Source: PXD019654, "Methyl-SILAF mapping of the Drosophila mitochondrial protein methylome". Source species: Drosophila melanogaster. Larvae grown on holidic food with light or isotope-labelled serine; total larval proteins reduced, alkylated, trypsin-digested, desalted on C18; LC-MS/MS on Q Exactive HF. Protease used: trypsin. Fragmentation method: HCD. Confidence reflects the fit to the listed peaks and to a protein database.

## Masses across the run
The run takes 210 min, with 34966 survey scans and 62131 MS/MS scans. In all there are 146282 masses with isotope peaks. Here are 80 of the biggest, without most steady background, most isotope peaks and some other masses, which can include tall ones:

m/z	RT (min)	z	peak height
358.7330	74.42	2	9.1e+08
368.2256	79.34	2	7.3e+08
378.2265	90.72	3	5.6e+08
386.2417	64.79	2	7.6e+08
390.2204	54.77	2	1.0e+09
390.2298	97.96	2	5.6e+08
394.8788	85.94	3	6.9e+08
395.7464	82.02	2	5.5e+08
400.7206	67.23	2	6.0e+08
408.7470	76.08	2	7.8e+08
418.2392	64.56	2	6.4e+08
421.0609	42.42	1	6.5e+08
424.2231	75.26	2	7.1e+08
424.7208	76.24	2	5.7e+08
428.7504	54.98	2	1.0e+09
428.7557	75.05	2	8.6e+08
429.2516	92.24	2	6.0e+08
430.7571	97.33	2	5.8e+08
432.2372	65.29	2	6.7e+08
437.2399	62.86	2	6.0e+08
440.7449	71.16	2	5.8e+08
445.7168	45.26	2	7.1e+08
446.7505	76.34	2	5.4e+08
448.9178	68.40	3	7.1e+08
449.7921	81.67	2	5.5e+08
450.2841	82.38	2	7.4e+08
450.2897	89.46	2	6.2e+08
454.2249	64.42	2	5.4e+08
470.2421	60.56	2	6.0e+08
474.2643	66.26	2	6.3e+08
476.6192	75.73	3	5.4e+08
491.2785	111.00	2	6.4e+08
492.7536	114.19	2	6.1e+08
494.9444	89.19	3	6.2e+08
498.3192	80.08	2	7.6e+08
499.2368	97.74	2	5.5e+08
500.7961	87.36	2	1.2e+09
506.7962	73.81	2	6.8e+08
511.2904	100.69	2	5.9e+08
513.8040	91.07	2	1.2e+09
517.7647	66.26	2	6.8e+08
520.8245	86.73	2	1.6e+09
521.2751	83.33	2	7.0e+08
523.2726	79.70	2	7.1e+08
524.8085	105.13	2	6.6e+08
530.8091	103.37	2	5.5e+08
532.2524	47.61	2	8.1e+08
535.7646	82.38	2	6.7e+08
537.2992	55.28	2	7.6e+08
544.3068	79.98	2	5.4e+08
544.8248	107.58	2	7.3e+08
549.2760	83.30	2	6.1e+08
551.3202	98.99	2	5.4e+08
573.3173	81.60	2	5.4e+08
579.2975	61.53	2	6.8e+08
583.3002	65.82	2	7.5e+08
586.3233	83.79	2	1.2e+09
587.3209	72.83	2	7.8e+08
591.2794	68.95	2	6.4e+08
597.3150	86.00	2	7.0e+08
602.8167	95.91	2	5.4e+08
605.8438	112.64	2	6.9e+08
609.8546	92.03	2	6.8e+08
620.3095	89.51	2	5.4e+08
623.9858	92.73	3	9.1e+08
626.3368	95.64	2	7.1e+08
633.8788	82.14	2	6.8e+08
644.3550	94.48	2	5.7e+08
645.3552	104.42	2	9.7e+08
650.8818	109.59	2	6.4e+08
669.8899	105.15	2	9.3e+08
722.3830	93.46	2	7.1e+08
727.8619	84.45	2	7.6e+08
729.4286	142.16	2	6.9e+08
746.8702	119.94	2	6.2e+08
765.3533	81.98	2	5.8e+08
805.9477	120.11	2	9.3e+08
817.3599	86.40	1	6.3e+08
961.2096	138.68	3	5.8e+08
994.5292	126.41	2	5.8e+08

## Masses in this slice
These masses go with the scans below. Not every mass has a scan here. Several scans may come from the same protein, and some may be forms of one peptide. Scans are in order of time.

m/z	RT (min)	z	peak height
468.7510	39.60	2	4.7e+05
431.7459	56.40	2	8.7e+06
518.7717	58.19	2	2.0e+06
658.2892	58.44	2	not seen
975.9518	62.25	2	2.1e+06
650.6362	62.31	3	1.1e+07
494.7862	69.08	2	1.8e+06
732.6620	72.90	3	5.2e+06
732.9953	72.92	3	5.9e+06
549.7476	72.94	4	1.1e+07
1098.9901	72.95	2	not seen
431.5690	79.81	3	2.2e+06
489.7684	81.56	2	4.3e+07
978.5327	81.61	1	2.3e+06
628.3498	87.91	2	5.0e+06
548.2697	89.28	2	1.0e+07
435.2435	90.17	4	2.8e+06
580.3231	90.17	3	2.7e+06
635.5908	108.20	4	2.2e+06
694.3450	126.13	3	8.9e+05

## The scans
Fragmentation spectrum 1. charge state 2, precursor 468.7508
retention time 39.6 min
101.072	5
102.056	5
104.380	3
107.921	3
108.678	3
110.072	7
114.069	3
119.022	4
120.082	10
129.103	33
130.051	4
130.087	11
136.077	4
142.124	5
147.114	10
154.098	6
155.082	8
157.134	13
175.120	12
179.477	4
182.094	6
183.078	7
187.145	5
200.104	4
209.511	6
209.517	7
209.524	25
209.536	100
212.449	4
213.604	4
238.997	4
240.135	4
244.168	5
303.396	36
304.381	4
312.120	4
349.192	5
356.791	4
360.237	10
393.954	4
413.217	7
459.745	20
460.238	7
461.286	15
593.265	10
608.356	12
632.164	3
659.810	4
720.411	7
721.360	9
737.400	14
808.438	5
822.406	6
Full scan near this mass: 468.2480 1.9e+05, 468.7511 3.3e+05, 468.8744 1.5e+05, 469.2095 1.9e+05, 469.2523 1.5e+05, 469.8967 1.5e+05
Proposed sequence: QAEFTGKR (99%)
Protein: Serine/threonine-protein phosphatase Pgam5, mitochondrial (Pgam5, O46084)
Marked peaks: 101.072 -> a1, 102.056 -> Imm-E, 120.082 -> Imm-F, 175.120 -> y1, 182.094 -> b2-H2O, 183.078 -> b2-NH3, 200.104 -> b2, 312.120 -> b3-NH3, 360.237 -> y3, 459.745 -> precursor-H2O^2, 460.238 -> precursor-NH3^2, 461.286 -> y4, 608.356 -> y5, 737.400 -> y6, 808.438 -> y7

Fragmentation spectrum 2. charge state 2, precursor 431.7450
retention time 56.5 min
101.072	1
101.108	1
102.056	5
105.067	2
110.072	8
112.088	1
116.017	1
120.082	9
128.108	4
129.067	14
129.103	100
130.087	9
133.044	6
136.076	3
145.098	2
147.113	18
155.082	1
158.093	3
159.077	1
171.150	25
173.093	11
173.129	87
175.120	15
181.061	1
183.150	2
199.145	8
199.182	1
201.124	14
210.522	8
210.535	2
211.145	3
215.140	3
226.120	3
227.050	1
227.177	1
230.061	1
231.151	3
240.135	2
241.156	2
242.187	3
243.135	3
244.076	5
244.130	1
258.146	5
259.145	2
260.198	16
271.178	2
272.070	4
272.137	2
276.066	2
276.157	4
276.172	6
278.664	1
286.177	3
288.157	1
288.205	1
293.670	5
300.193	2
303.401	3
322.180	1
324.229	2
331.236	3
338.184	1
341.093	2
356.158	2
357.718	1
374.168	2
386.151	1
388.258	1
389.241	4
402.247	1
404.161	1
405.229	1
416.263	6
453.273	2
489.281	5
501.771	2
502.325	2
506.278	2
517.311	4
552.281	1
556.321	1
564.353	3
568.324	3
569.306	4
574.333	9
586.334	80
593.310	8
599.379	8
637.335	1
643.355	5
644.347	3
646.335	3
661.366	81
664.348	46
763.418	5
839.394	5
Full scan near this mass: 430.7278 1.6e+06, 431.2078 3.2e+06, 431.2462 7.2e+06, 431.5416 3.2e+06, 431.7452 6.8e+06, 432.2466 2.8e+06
Proposed sequence: VVASTMVR (99%)
Protein: Serine/threonine-protein phosphatase Pgam5, mitochondrial (Pgam5, O46084)
Marked peaks: 112.088 -> Imm-R-NH3, 158.093 -> y1-NH3, 171.150 -> a2, 175.120 -> y1, 199.145 -> b2, 242.187 -> a3, 288.157 -> y5-H2O^2, 405.229 -> y3, 506.278 -> y4, 593.310 -> y5, 646.335 -> y6-H2O, 664.348 -> y6, 763.418 -> y7

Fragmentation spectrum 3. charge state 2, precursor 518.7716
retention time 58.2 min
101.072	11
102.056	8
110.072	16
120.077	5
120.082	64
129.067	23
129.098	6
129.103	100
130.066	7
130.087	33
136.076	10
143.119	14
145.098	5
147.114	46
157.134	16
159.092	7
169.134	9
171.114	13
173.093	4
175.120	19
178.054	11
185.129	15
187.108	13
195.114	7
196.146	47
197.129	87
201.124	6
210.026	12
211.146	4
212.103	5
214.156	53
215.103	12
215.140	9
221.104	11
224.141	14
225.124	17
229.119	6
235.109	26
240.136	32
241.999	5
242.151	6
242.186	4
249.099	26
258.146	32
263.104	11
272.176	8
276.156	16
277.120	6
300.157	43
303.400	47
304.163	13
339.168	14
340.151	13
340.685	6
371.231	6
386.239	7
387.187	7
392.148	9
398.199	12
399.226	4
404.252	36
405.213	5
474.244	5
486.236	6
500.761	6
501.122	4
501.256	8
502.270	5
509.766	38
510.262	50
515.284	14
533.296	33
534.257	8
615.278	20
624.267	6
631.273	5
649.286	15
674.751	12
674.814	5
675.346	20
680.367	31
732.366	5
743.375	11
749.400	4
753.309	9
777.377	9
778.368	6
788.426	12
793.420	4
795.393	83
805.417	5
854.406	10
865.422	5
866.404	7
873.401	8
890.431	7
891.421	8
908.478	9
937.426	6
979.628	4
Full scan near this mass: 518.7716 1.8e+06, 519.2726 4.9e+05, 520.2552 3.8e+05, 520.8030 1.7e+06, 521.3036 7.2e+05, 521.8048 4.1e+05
Proposed sequence: QIDFEKEK (99%)
Protein: Serine/threonine-protein phosphatase Pgam5, mitochondrial (Pgam5, O46084)
Marked peaks: 101.072 -> a1, 102.056 -> Imm-E, 120.082 -> Imm-F, 129.103 -> y1-H2O, 130.087 -> y1-NH3, 147.114 -> y1, 201.124 -> internal ID-CO, 214.156 -> a2, 224.141 -> b2-H2O, 225.124 -> b2-NH3, 229.119 -> internal ID, 235.109 -> internal DF-CO, 242.151 -> b2, 258.146 -> y2-H2O, 263.104 -> internal DF, 276.156 -> y2, 277.120 -> internal FE, 339.168 -> b3-H2O, 340.151 -> b3-NH3, 340.685 -> y5^2, 386.239 -> y3-H2O, 387.187 -> internal EKE, 392.148 -> internal DFE, 398.199 -> y6^2, 404.252 -> y3, 405.213 -> internal FEK, 486.236 -> b4-H2O, 509.766 -> precursor-H2O^2, 510.262 -> precursor-NH3^2, 515.284 -> y4-H2O, 533.296 -> y4, 534.257 -> internal FEKE, 615.278 -> b5-H2O, 680.367 -> y5, 743.375 -> b6-H2O, 777.377 -> y6-H2O, 778.368 -> y6-NH3, 795.393 -> y6, 873.401 -> b7-NH3, 890.431 -> b7, 908.478 -> y7

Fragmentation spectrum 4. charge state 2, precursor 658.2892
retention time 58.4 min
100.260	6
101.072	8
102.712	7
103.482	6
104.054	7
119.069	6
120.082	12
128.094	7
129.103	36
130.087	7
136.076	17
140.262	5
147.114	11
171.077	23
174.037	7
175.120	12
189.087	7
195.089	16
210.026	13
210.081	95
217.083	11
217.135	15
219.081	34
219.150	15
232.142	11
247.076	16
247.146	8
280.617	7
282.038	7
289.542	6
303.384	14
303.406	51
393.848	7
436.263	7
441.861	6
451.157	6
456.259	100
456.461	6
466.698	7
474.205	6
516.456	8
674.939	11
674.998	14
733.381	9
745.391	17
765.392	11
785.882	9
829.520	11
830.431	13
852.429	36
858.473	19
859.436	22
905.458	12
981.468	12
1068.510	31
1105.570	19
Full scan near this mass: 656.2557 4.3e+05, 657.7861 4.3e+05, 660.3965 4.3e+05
Proposed sequence: DMSESEEFKGR with an M+1 precursor (99%)
Protein: Probable methyltransferase-like protein 15 homolog (CG14683, Q9VGY5)
Marked peaks: 104.054 -> Imm-M, 120.082 -> Imm-F, 175.120 -> y1, 219.081 -> a2, 232.142 -> y2, 247.076 -> b2, 765.392 -> y6, 852.429 -> y7, 981.468 -> y8, 1068.510 -> y9

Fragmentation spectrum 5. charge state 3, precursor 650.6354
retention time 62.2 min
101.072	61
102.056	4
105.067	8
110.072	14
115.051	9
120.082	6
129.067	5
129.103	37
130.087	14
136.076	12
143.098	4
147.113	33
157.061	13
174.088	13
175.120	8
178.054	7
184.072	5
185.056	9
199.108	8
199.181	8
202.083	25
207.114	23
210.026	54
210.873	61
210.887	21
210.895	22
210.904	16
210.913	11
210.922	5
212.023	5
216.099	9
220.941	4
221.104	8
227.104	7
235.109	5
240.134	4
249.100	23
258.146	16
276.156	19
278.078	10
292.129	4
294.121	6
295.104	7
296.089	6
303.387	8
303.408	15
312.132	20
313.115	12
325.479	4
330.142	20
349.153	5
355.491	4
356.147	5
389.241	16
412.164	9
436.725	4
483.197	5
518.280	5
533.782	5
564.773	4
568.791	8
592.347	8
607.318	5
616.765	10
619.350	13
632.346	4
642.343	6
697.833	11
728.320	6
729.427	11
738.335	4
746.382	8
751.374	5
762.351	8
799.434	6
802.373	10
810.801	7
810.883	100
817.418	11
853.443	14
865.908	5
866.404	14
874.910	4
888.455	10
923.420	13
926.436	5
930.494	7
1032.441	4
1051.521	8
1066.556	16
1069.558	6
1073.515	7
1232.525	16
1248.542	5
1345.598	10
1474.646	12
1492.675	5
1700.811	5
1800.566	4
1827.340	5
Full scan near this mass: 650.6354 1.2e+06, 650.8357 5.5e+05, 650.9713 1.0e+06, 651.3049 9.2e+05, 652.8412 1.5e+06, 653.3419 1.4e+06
Proposed sequence: NSQPEEENRYNAELEK (99%)
Protein: Serine/threonine-protein phosphatase Pgam5, mitochondrial (Pgam5, O46084)
Marked peaks: 101.072 -> Imm-Q, 102.056 -> Imm-E, 129.103 -> y1-H2O, 130.087 -> y1-NH3, 136.076 -> Imm-Y, 147.113 -> y1, 174.088 -> a2, 184.072 -> b2-H2O, 185.056 -> b2-NH3, 202.083 -> b2, 258.146 -> y2-H2O, 276.156 -> y2, 312.132 -> b3-H2O, 313.115 -> b3-NH3, 330.142 -> b3, 349.153 -> internal YNA, 356.147 -> internal PEE, 389.241 -> y3, 518.280 -> y4, 568.791 -> y9^2, 697.833 -> y11^2, 762.351 -> y12^2, 802.373 -> y13-NH3^2, 810.883 -> y13^2, 865.908 -> y14-H2O^2, 866.404 -> y14-NH3^2, 874.910 -> y14^2

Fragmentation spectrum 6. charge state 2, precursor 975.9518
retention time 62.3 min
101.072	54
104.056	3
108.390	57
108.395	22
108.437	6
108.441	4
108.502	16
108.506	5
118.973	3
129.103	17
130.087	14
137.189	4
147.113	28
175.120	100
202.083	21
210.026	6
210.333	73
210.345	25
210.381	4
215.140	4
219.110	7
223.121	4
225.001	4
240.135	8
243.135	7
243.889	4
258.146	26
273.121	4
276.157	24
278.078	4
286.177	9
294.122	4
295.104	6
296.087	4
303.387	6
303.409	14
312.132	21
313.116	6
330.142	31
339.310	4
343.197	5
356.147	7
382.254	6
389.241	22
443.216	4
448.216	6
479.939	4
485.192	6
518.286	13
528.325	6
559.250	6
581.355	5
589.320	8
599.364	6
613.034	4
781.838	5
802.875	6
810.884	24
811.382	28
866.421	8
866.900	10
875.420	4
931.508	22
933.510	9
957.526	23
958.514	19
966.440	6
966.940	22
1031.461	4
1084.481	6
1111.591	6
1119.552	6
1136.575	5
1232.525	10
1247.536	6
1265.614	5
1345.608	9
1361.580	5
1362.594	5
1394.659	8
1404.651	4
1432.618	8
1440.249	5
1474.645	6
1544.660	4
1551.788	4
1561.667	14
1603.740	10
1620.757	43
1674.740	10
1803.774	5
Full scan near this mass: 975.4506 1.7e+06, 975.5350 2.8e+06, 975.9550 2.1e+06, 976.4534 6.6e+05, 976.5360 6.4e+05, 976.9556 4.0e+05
Proposed sequence: NSQPEEENRYNAELEK with an M+1 precursor (99%)
Protein: Serine/threonine-protein phosphatase Pgam5, mitochondrial (Pgam5, O46084)
Marked peaks: 101.072 -> Imm-Q, 129.103 -> y1-H2O, 130.087 -> y1-NH3, 147.113 -> y1, 202.083 -> b2, 258.146 -> y2-H2O, 276.157 -> y2, 312.132 -> b3-H2O, 313.116 -> b3-NH3, 330.142 -> b3, 356.147 -> internal PEE, 389.241 -> y3, 443.216 -> internal AELE, 485.192 -> internal PEEE, 518.286 -> y4, 589.320 -> y5, 810.884 -> y13^2, 811.382 -> y13^2+i, 866.421 -> y7, 966.440 -> precursor-H2O^2, 966.940 -> precursor-NH3^2, 1084.481 -> b9, 1119.552 -> y9-NH3, 1136.575 -> y9, 1247.536 -> b10, 1265.614 -> y10, 1361.580 -> b11, 1362.594 -> b11+i, 1394.659 -> y11, 1432.618 -> b12, 1561.667 -> b13, 1603.740 -> y13-NH3, 1620.757 -> y13, 1674.740 -> b14, 1803.774 -> b15

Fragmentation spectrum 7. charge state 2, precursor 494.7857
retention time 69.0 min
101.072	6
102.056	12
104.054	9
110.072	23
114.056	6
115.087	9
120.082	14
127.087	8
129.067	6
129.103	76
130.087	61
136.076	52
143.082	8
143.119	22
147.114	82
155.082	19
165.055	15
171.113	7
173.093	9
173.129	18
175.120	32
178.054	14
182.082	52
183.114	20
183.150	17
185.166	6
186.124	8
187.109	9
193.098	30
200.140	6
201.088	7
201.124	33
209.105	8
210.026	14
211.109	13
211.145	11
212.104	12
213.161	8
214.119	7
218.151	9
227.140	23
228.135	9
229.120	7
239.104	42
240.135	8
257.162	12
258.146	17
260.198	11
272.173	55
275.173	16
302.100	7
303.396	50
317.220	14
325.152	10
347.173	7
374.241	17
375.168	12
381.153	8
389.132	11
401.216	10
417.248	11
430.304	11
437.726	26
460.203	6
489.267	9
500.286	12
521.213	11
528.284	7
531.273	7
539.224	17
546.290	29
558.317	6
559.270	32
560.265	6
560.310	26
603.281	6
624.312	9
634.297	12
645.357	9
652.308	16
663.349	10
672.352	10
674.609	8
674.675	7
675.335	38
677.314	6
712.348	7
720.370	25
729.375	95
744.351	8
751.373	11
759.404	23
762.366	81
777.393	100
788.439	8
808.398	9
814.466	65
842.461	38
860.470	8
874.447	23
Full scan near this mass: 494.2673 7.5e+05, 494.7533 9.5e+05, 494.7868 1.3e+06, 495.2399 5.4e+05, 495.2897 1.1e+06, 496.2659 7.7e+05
Proposed sequence: RLC(+57.02)ELGIK (95%)
Protein: Serine/threonine-protein phosphatase Pgam5, mitochondrial (Pgam5, O46084)
Marked peaks: 102.056 -> Imm-E, 129.103 -> y1-H2O, 130.087 -> y1-NH3, 147.114 -> y1, 260.198 -> y2, 317.220 -> y3, 430.304 -> y4, 531.273 -> a4, 559.270 -> b4, 672.352 -> b5, 712.348 -> b6-NH3, 729.375 -> b6, 814.466 -> a7, 842.461 -> b7
Likely interfering peptide: LPGGYVEPR/2 at m/z 494.27, with 175.120 -> y1, 211.145 -> b2, 272.173 -> y2, 401.216 -> y3, 500.286 -> y4, 663.349 -> y5, 720.370 -> y6, 777.393 -> y7, 874.447 -> y8

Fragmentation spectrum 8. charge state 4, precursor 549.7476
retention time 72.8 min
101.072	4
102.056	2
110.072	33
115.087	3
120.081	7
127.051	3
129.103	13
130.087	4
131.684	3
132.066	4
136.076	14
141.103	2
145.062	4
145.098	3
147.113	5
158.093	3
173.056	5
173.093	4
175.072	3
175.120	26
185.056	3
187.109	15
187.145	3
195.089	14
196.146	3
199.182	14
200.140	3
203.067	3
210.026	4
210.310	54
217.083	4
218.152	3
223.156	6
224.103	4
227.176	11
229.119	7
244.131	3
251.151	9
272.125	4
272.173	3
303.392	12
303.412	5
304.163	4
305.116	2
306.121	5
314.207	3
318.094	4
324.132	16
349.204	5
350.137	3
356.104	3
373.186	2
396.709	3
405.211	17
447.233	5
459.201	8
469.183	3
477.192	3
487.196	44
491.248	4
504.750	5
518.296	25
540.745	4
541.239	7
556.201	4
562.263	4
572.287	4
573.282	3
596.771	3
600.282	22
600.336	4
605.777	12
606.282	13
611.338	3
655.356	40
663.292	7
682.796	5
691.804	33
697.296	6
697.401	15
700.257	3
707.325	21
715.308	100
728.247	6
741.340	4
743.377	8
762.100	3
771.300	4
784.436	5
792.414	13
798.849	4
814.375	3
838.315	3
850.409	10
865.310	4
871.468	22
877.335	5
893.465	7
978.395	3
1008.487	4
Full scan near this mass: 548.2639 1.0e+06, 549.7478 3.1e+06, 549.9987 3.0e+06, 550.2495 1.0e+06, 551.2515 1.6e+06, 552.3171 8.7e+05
Proposed sequence: HGEYLDVGDSDDTHHLTER (99%)
Protein: Serine/threonine-protein phosphatase Pgam5, mitochondrial (Pgam5, O46084)
Marked peaks: 102.056 -> Imm-E, 110.072 -> Imm-H, 136.076 -> Imm-Y, 145.062 -> internal GD-CO, 158.093 -> y1-NH3, 173.056 -> internal GD, 175.072 -> internal DS-CO, 175.120 -> y1, 185.056 -> internal DS-H2O, 195.089 -> b2, 203.067 -> internal DS, 217.083 -> internal DT, 223.156 -> internal HL-CO, 229.119 -> internal LD, 251.151 -> internal HL, 272.125 -> internal DVG, 304.163 -> y2, 306.121 -> b3-H2O, 318.094 -> internal DSD, 324.132 -> b3, 350.137 -> internal GEY, 396.709 -> y6^2, 405.211 -> y3, 447.233 -> y7^2, 459.201 -> a4, 469.183 -> b4-H2O, 487.196 -> b4, 504.750 -> y8^2, 518.296 -> y4, 562.263 -> y9^2, 572.287 -> a5, 596.771 -> y10-H2O^2, 600.282 -> b5, 605.777 -> y10^2, 606.282 -> y10^2+i, 655.356 -> y5, 663.292 -> y11^2, 682.796 -> y12-H2O^2, 691.804 -> y12^2, 697.296 -> b6-H2O, 715.308 -> b6, 741.340 -> y13^2, 792.414 -> y6, 798.849 -> y14^2, 814.375 -> b7, 893.465 -> y7, 1008.487 -> y8

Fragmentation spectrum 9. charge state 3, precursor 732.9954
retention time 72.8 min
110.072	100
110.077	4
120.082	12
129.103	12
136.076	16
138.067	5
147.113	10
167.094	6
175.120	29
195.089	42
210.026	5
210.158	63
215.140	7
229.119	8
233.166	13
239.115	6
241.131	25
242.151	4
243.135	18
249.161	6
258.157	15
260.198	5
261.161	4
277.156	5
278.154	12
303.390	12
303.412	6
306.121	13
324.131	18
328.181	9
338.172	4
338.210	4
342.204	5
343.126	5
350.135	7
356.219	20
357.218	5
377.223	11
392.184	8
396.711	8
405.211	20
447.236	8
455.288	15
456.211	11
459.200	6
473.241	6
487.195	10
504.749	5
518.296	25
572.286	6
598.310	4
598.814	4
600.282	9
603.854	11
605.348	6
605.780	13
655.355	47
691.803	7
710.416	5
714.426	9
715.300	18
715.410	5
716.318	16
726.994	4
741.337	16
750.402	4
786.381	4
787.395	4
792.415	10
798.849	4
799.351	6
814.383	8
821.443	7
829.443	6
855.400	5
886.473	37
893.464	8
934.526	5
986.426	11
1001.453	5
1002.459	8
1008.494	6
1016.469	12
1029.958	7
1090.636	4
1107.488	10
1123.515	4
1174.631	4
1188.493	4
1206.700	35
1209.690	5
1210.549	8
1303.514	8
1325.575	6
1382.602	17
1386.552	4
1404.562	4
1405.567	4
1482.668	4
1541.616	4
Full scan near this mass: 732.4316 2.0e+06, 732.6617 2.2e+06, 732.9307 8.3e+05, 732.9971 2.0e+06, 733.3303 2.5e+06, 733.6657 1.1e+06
Proposed sequence: HGEYLDVGDSDDTHHLTER with an M+1 precursor (99%)
Protein: Serine/threonine-protein phosphatase Pgam5, mitochondrial (Pgam5, O46084)
Marked peaks: 110.072 -> Imm-H, 136.076 -> Imm-Y, 167.094 -> a2, 175.120 -> y1, 195.089 -> b2, 215.140 -> internal LT, 229.119 -> internal LD, 239.115 -> internal TH, 249.161 -> internal YL-CO, 277.156 -> internal YL, 306.121 -> b3-H2O, 324.131 -> b3, 328.181 -> y5^2, 350.135 -> internal GEY, 392.184 -> internal YLD, 396.711 -> y6^2, 405.211 -> y3, 447.236 -> y7^2, 459.200 -> a4, 487.195 -> b4, 504.749 -> y8^2, 518.296 -> y4, 572.286 -> a5, 600.282 -> b5, 605.780 -> y10^2, 655.355 -> y5, 691.803 -> y12^2, 741.337 -> y13^2, 786.381 -> a7, 792.415 -> y6, 798.849 -> y14^2, 799.351 -> y14^2+i, 814.383 -> b7, 855.400 -> y15^2, 893.464 -> y7, 986.426 -> b9, 1001.453 -> y17^2, 1008.494 -> y8, 1029.958 -> y18^2, 1123.515 -> y9, 1188.493 -> b11, 1210.549 -> y10, 1303.514 -> b12, 1325.575 -> y11, 1382.602 -> y12, 1386.552 -> b13-H2O, 1404.562 -> b13, 1405.567 -> b13+i, 1541.616 -> b14

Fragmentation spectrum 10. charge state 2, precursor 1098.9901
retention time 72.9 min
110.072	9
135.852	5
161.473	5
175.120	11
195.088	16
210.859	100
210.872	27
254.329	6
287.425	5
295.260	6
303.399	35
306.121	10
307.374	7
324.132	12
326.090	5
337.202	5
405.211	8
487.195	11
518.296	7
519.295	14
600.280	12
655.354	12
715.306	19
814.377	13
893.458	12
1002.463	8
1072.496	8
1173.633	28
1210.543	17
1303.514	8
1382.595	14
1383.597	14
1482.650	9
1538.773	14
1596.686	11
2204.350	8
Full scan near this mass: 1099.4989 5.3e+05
Proposed sequence: HGEYLDVGDSDDTHHLTER with an M+1 precursor (99%)
Protein: Serine/threonine-protein phosphatase Pgam5, mitochondrial (Pgam5, O46084)
Marked peaks: 110.072 -> Imm-H, 175.120 -> y1, 195.088 -> b2, 306.121 -> b3-H2O, 324.132 -> b3, 405.211 -> y3, 487.195 -> b4, 518.296 -> y4, 519.295 -> y4+i, 600.280 -> b5, 655.354 -> y5, 715.306 -> b6, 814.377 -> b7, 893.458 -> y7, 1210.543 -> y10, 1303.514 -> b12, 1382.595 -> y12, 1383.597 -> y12+i, 1596.686 -> y14

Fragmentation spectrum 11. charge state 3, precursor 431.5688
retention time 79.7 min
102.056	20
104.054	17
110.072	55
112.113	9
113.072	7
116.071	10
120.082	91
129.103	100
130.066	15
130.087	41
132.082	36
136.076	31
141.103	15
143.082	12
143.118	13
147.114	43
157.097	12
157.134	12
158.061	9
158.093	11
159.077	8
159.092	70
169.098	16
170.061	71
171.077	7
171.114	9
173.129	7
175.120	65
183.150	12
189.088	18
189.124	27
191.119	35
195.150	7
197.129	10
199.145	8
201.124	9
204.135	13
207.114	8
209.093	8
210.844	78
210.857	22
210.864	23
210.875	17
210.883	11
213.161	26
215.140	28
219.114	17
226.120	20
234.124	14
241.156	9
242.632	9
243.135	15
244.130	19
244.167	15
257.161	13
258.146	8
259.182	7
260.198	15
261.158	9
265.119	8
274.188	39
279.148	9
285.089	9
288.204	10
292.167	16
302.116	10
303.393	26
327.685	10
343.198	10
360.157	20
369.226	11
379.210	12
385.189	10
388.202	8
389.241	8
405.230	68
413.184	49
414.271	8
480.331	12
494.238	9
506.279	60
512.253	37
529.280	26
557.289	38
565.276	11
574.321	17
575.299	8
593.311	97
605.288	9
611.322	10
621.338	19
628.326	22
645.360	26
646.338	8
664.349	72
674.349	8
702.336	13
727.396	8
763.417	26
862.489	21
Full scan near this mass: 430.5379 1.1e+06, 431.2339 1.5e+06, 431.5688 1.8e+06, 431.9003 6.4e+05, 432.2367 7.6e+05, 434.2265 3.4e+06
Proposed sequence: WDKVVASTMVR with an M+1 precursor (99%)
Protein: Serine/threonine-protein phosphatase Pgam5, mitochondrial (Pgam5, O46084)
Marked peaks: 104.054 -> Imm-M, 158.093 -> y1-NH3, 159.092 -> Imm-W, 175.120 -> y1, 257.161 -> y2-NH3, 258.146 -> internal VAS, 274.188 -> y2, 302.116 -> b2, 343.198 -> internal DKV, 388.202 -> y3-NH3, 405.230 -> y3, 413.184 -> b3-NH3, 506.279 -> y4, 512.253 -> b4-NH3, 529.280 -> b4, 575.299 -> y5-H2O, 593.311 -> y5, 611.322 -> b5-NH3, 646.338 -> y6-H2O, 664.349 -> y6, 763.417 -> y7, 862.489 -> y8

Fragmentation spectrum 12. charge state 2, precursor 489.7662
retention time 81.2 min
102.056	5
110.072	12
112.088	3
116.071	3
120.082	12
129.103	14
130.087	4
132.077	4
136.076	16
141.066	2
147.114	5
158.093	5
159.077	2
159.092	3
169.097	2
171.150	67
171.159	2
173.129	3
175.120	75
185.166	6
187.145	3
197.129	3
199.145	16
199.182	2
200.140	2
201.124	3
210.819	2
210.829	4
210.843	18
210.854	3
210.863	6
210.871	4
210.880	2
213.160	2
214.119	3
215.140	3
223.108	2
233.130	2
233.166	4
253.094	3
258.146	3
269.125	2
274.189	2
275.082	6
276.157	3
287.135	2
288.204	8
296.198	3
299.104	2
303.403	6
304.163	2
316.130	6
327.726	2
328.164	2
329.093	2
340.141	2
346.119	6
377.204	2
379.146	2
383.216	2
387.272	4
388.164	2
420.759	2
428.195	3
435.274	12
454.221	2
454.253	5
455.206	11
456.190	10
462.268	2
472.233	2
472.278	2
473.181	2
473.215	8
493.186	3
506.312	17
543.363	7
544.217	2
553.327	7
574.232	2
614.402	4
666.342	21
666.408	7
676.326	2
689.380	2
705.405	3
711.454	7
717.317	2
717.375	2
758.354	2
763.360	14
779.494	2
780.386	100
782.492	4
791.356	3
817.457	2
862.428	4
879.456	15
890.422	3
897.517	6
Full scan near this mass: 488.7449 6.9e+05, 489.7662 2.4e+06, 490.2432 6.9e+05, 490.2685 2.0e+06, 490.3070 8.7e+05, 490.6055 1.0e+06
Proposed sequence: VVNC(+57.02)AFLR (99%)
Protein: Serine/threonine-protein phosphatase Pgam5, mitochondrial (Pgam5, O46084)
Marked peaks: 112.088 -> Imm-R-NH3, 120.082 -> Imm-F, 158.093 -> y1-NH3, 171.150 -> a2, 175.120 -> y1, 199.145 -> b2, 214.119 -> internal VN, 275.082 -> internal NC(+57.02), 288.204 -> y2, 346.119 -> internal NC(+57.02)A, 379.146 -> internal C(+57.02)AF, 435.274 -> y3, 455.206 -> b4-H2O, 456.190 -> b4-NH3, 473.215 -> b4, 493.186 -> internal NC(+57.02)AF, 506.312 -> y4, 666.342 -> y5, 763.360 -> y6-NH3, 780.386 -> y6, 862.428 -> y7-NH3, 879.456 -> y7

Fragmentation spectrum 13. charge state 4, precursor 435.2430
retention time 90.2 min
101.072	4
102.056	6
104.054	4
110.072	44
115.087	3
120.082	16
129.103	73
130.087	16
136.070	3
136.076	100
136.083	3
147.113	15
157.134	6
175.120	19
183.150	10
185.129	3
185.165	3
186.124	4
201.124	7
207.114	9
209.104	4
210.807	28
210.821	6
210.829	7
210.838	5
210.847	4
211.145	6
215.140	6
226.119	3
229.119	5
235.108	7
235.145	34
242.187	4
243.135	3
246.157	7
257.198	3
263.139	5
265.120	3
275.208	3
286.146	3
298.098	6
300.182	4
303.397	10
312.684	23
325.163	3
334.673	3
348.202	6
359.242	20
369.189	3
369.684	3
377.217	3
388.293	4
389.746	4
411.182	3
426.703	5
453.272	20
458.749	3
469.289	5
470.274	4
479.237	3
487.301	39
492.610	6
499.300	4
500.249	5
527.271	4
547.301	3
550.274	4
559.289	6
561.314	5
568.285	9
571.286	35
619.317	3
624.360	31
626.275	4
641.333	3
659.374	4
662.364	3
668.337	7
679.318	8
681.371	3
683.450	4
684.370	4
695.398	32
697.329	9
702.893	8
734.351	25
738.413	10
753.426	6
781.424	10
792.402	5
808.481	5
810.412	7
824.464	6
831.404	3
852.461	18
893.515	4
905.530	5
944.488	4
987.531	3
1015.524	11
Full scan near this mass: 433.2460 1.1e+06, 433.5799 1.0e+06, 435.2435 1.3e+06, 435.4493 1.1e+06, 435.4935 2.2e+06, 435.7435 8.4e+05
Proposed sequence: VYALDRDPLAHQLAR (99%)
Protein: Probable methyltransferase-like protein 15 homolog (CG14683, Q9VGY5)
Marked peaks: 101.072 -> Imm-Q, 110.072 -> Imm-H, 136.076 -> Imm-Y, 157.134 -> internal AL-CO, 175.120 -> y1, 183.150 -> internal PL-CO, 185.129 -> internal AL, 201.124 -> internal LD-CO, 207.114 -> internal YA-CO, 209.104 -> internal AH, 211.145 -> internal PL, 229.119 -> internal LD, 235.108 -> internal YA, 235.145 -> a2, 246.157 -> y2, 263.139 -> b2, 312.684 -> y5^2, 348.202 -> y6^2, 359.242 -> y3, 369.189 -> internal RDP, 453.272 -> y8^2, 469.289 -> y4-H2O, 470.274 -> y4-NH3, 487.301 -> y4, 492.610 -> y13^3, 500.249 -> internal LDRD, 547.301 -> internal PLAHQ, 624.360 -> y5, 695.398 -> y6, 702.893 -> y12^2, 738.413 -> y13^2, 808.481 -> y7, 905.530 -> y8

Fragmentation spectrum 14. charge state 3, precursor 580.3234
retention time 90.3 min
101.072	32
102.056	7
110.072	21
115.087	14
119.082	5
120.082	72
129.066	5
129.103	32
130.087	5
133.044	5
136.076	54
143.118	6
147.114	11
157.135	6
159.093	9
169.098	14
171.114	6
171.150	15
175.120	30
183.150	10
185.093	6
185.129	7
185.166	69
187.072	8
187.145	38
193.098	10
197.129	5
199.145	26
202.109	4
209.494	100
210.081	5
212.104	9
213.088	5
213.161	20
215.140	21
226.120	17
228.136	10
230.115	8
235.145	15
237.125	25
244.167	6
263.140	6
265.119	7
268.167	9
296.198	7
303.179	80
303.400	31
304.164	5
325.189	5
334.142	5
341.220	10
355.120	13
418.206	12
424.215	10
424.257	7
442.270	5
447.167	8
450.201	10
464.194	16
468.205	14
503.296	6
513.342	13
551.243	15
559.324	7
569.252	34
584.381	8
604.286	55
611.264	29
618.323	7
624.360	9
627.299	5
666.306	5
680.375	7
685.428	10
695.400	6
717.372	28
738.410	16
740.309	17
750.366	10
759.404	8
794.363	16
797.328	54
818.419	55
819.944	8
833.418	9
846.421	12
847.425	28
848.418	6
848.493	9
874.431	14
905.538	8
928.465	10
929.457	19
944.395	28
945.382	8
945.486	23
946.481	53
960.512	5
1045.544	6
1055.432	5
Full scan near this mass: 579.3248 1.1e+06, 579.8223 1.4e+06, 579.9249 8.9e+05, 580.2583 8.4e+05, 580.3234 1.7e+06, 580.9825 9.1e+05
Proposed sequence: VYALDRDPLAHQLAR with an M+1 precursor (40%)
Protein: Probable methyltransferase-like protein 15 homolog (CG14683, Q9VGY5), if the peptide is right
Marked peaks: 101.072 -> Imm-Q, 110.072 -> Imm-H, 136.076 -> Imm-Y, 175.120 -> y1, 235.145 -> a2, 263.140 -> b2, 624.360 -> y5, 695.400 -> y6, 738.410 -> y13^2, 819.944 -> y14^2, 833.418 -> b7, 905.538 -> y8

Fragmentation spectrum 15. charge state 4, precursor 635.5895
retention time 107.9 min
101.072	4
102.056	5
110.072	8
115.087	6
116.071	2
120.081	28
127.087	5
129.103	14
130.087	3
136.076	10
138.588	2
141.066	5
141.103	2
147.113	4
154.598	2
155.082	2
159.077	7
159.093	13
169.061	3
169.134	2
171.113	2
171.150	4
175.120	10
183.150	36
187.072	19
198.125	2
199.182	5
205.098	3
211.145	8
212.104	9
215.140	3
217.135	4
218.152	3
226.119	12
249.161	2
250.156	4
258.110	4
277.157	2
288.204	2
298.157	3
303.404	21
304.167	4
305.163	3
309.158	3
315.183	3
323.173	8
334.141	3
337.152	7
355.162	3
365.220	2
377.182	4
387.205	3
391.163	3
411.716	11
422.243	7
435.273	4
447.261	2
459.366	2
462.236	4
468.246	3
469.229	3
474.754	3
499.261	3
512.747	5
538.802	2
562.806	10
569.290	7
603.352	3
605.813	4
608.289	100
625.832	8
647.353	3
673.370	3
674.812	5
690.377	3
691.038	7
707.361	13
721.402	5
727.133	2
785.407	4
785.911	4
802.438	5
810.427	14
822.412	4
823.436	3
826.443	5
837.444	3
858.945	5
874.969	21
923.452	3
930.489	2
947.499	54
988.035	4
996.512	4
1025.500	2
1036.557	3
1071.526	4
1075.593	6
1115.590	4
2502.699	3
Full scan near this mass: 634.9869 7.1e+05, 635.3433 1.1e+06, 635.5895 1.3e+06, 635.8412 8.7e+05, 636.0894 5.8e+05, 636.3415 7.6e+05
Proposed sequence: EGAPIPPQPPVGHWKPEASQFLR with an M+1 precursor (95%)
Protein: Serine/threonine-protein phosphatase Pgam5, mitochondrial (Pgam5, O46084)
Marked peaks: 101.072 -> Imm-Q, 102.056 -> a1, 110.072 -> Imm-H, 120.081 -> Imm-F, 159.077 -> a2, 159.093 -> Imm-W, 169.061 -> b2-H2O, 175.120 -> y1, 187.072 -> b2, 226.119 -> internal GAP, 258.110 -> b3, 288.204 -> y2, 323.173 -> internal PPQ, 337.152 -> b4-H2O, 355.162 -> b4, 422.243 -> internal QPPV, 435.273 -> y3, 468.246 -> b5, 691.038 -> y18^3, 721.402 -> y6, 826.443 -> y14^2, 874.969 -> y15^2, 930.489 -> y16-NH3^2, 947.499 -> y8, 1075.593 -> y9

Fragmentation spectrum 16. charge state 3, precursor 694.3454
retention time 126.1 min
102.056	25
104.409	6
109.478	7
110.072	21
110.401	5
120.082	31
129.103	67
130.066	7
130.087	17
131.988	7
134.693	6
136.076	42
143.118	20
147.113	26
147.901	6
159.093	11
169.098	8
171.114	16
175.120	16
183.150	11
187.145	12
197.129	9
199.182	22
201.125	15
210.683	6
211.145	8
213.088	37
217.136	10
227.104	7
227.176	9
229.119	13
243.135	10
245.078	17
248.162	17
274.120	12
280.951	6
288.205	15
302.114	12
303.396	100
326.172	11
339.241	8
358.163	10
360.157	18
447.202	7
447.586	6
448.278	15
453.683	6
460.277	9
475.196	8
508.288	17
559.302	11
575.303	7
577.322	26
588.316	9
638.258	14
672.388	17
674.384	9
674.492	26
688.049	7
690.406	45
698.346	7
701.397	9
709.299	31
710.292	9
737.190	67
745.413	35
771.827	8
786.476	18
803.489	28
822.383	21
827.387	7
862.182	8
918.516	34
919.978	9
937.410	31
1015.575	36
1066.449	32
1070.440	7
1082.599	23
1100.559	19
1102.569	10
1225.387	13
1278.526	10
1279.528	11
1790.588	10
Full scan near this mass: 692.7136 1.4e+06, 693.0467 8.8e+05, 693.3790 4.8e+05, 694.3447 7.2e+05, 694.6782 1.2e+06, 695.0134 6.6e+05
Proposed sequence: YSSHYAIDEPDILESLTK (99%)
Protein: Probable methyltransferase-like protein 15 homolog (CG14683, Q9VGY5)
Marked peaks: 102.056 -> Imm-E, 110.072 -> Imm-H, 129.103 -> y1-H2O, 130.087 -> y1-NH3, 136.076 -> Imm-Y, 147.113 -> y1, 248.162 -> y2, 326.172 -> internal PDI, 358.163 -> internal IDE, 447.202 -> a4, 448.278 -> y4, 475.196 -> b4, 508.288 -> y9^2, 577.322 -> y5, 638.258 -> b5, 672.388 -> y6-H2O, 690.406 -> y6, 709.299 -> b6, 803.489 -> y7, 822.383 -> b7, 918.516 -> y8, 937.410 -> b8, 1015.575 -> y9, 1066.449 -> b9, 1278.526 -> b11, 1279.528 -> b11+i

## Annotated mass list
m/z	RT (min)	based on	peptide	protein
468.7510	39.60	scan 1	QAEFTGKR	Pgam5
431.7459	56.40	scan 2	VVASTMVR	Pgam5
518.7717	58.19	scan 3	QIDFEKEK	Pgam5
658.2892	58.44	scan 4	DMSESEEFKGR with an M+1 precursor	CG14683
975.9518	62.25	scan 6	NSQPEEENRYNAELEK with an M+1 precursor	Pgam5
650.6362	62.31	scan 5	NSQPEEENRYNAELEK	Pgam5
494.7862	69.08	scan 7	RLC(+57.02)ELGIK	Pgam5
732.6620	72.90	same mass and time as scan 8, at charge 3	HGEYLDVGDSDDTHHLTER	Pgam5
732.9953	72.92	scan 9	HGEYLDVGDSDDTHHLTER with an M+1 precursor	Pgam5
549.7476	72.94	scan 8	HGEYLDVGDSDDTHHLTER	Pgam5
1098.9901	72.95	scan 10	HGEYLDVGDSDDTHHLTER with an M+1 precursor	Pgam5
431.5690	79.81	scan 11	WDKVVASTMVR with an M+1 precursor	Pgam5
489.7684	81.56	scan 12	VVNC(+57.02)AFLR	Pgam5
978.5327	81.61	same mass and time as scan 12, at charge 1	VVNC(+57.02)AFLR	Pgam5
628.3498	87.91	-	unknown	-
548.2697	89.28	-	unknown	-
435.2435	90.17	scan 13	VYALDRDPLAHQLAR	CG14683
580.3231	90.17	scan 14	VYALDRDPLAHQLAR with an M+1 precursor (only a guess)	CG14683, if the peptide is right
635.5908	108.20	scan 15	EGAPIPPQPPVGHWKPEASQFLR with an M+1 precursor	Pgam5
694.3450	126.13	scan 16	YSSHYAIDEPDILESLTK	CG14683

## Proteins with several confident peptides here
- Scans 1, 2, 3, 5, 6, 7, 8, 9, 10, 11, 12 and 15: 9 peptides of Serine/threonine-protein phosphatase Pgam5, mitochondrial (Pgam5, O46084). These scans cover residues 65-80, 94-112, 116-141 and 152-190 of its 289 residues.
- Scans 4, 13 and 16: 3 peptides of Probable methyltransferase-like protein 15 homolog (CG14683, Q9VGY5). These scans cover residues 70-95 and 303-320 of its 356 residues. Scan 14 may belong here too.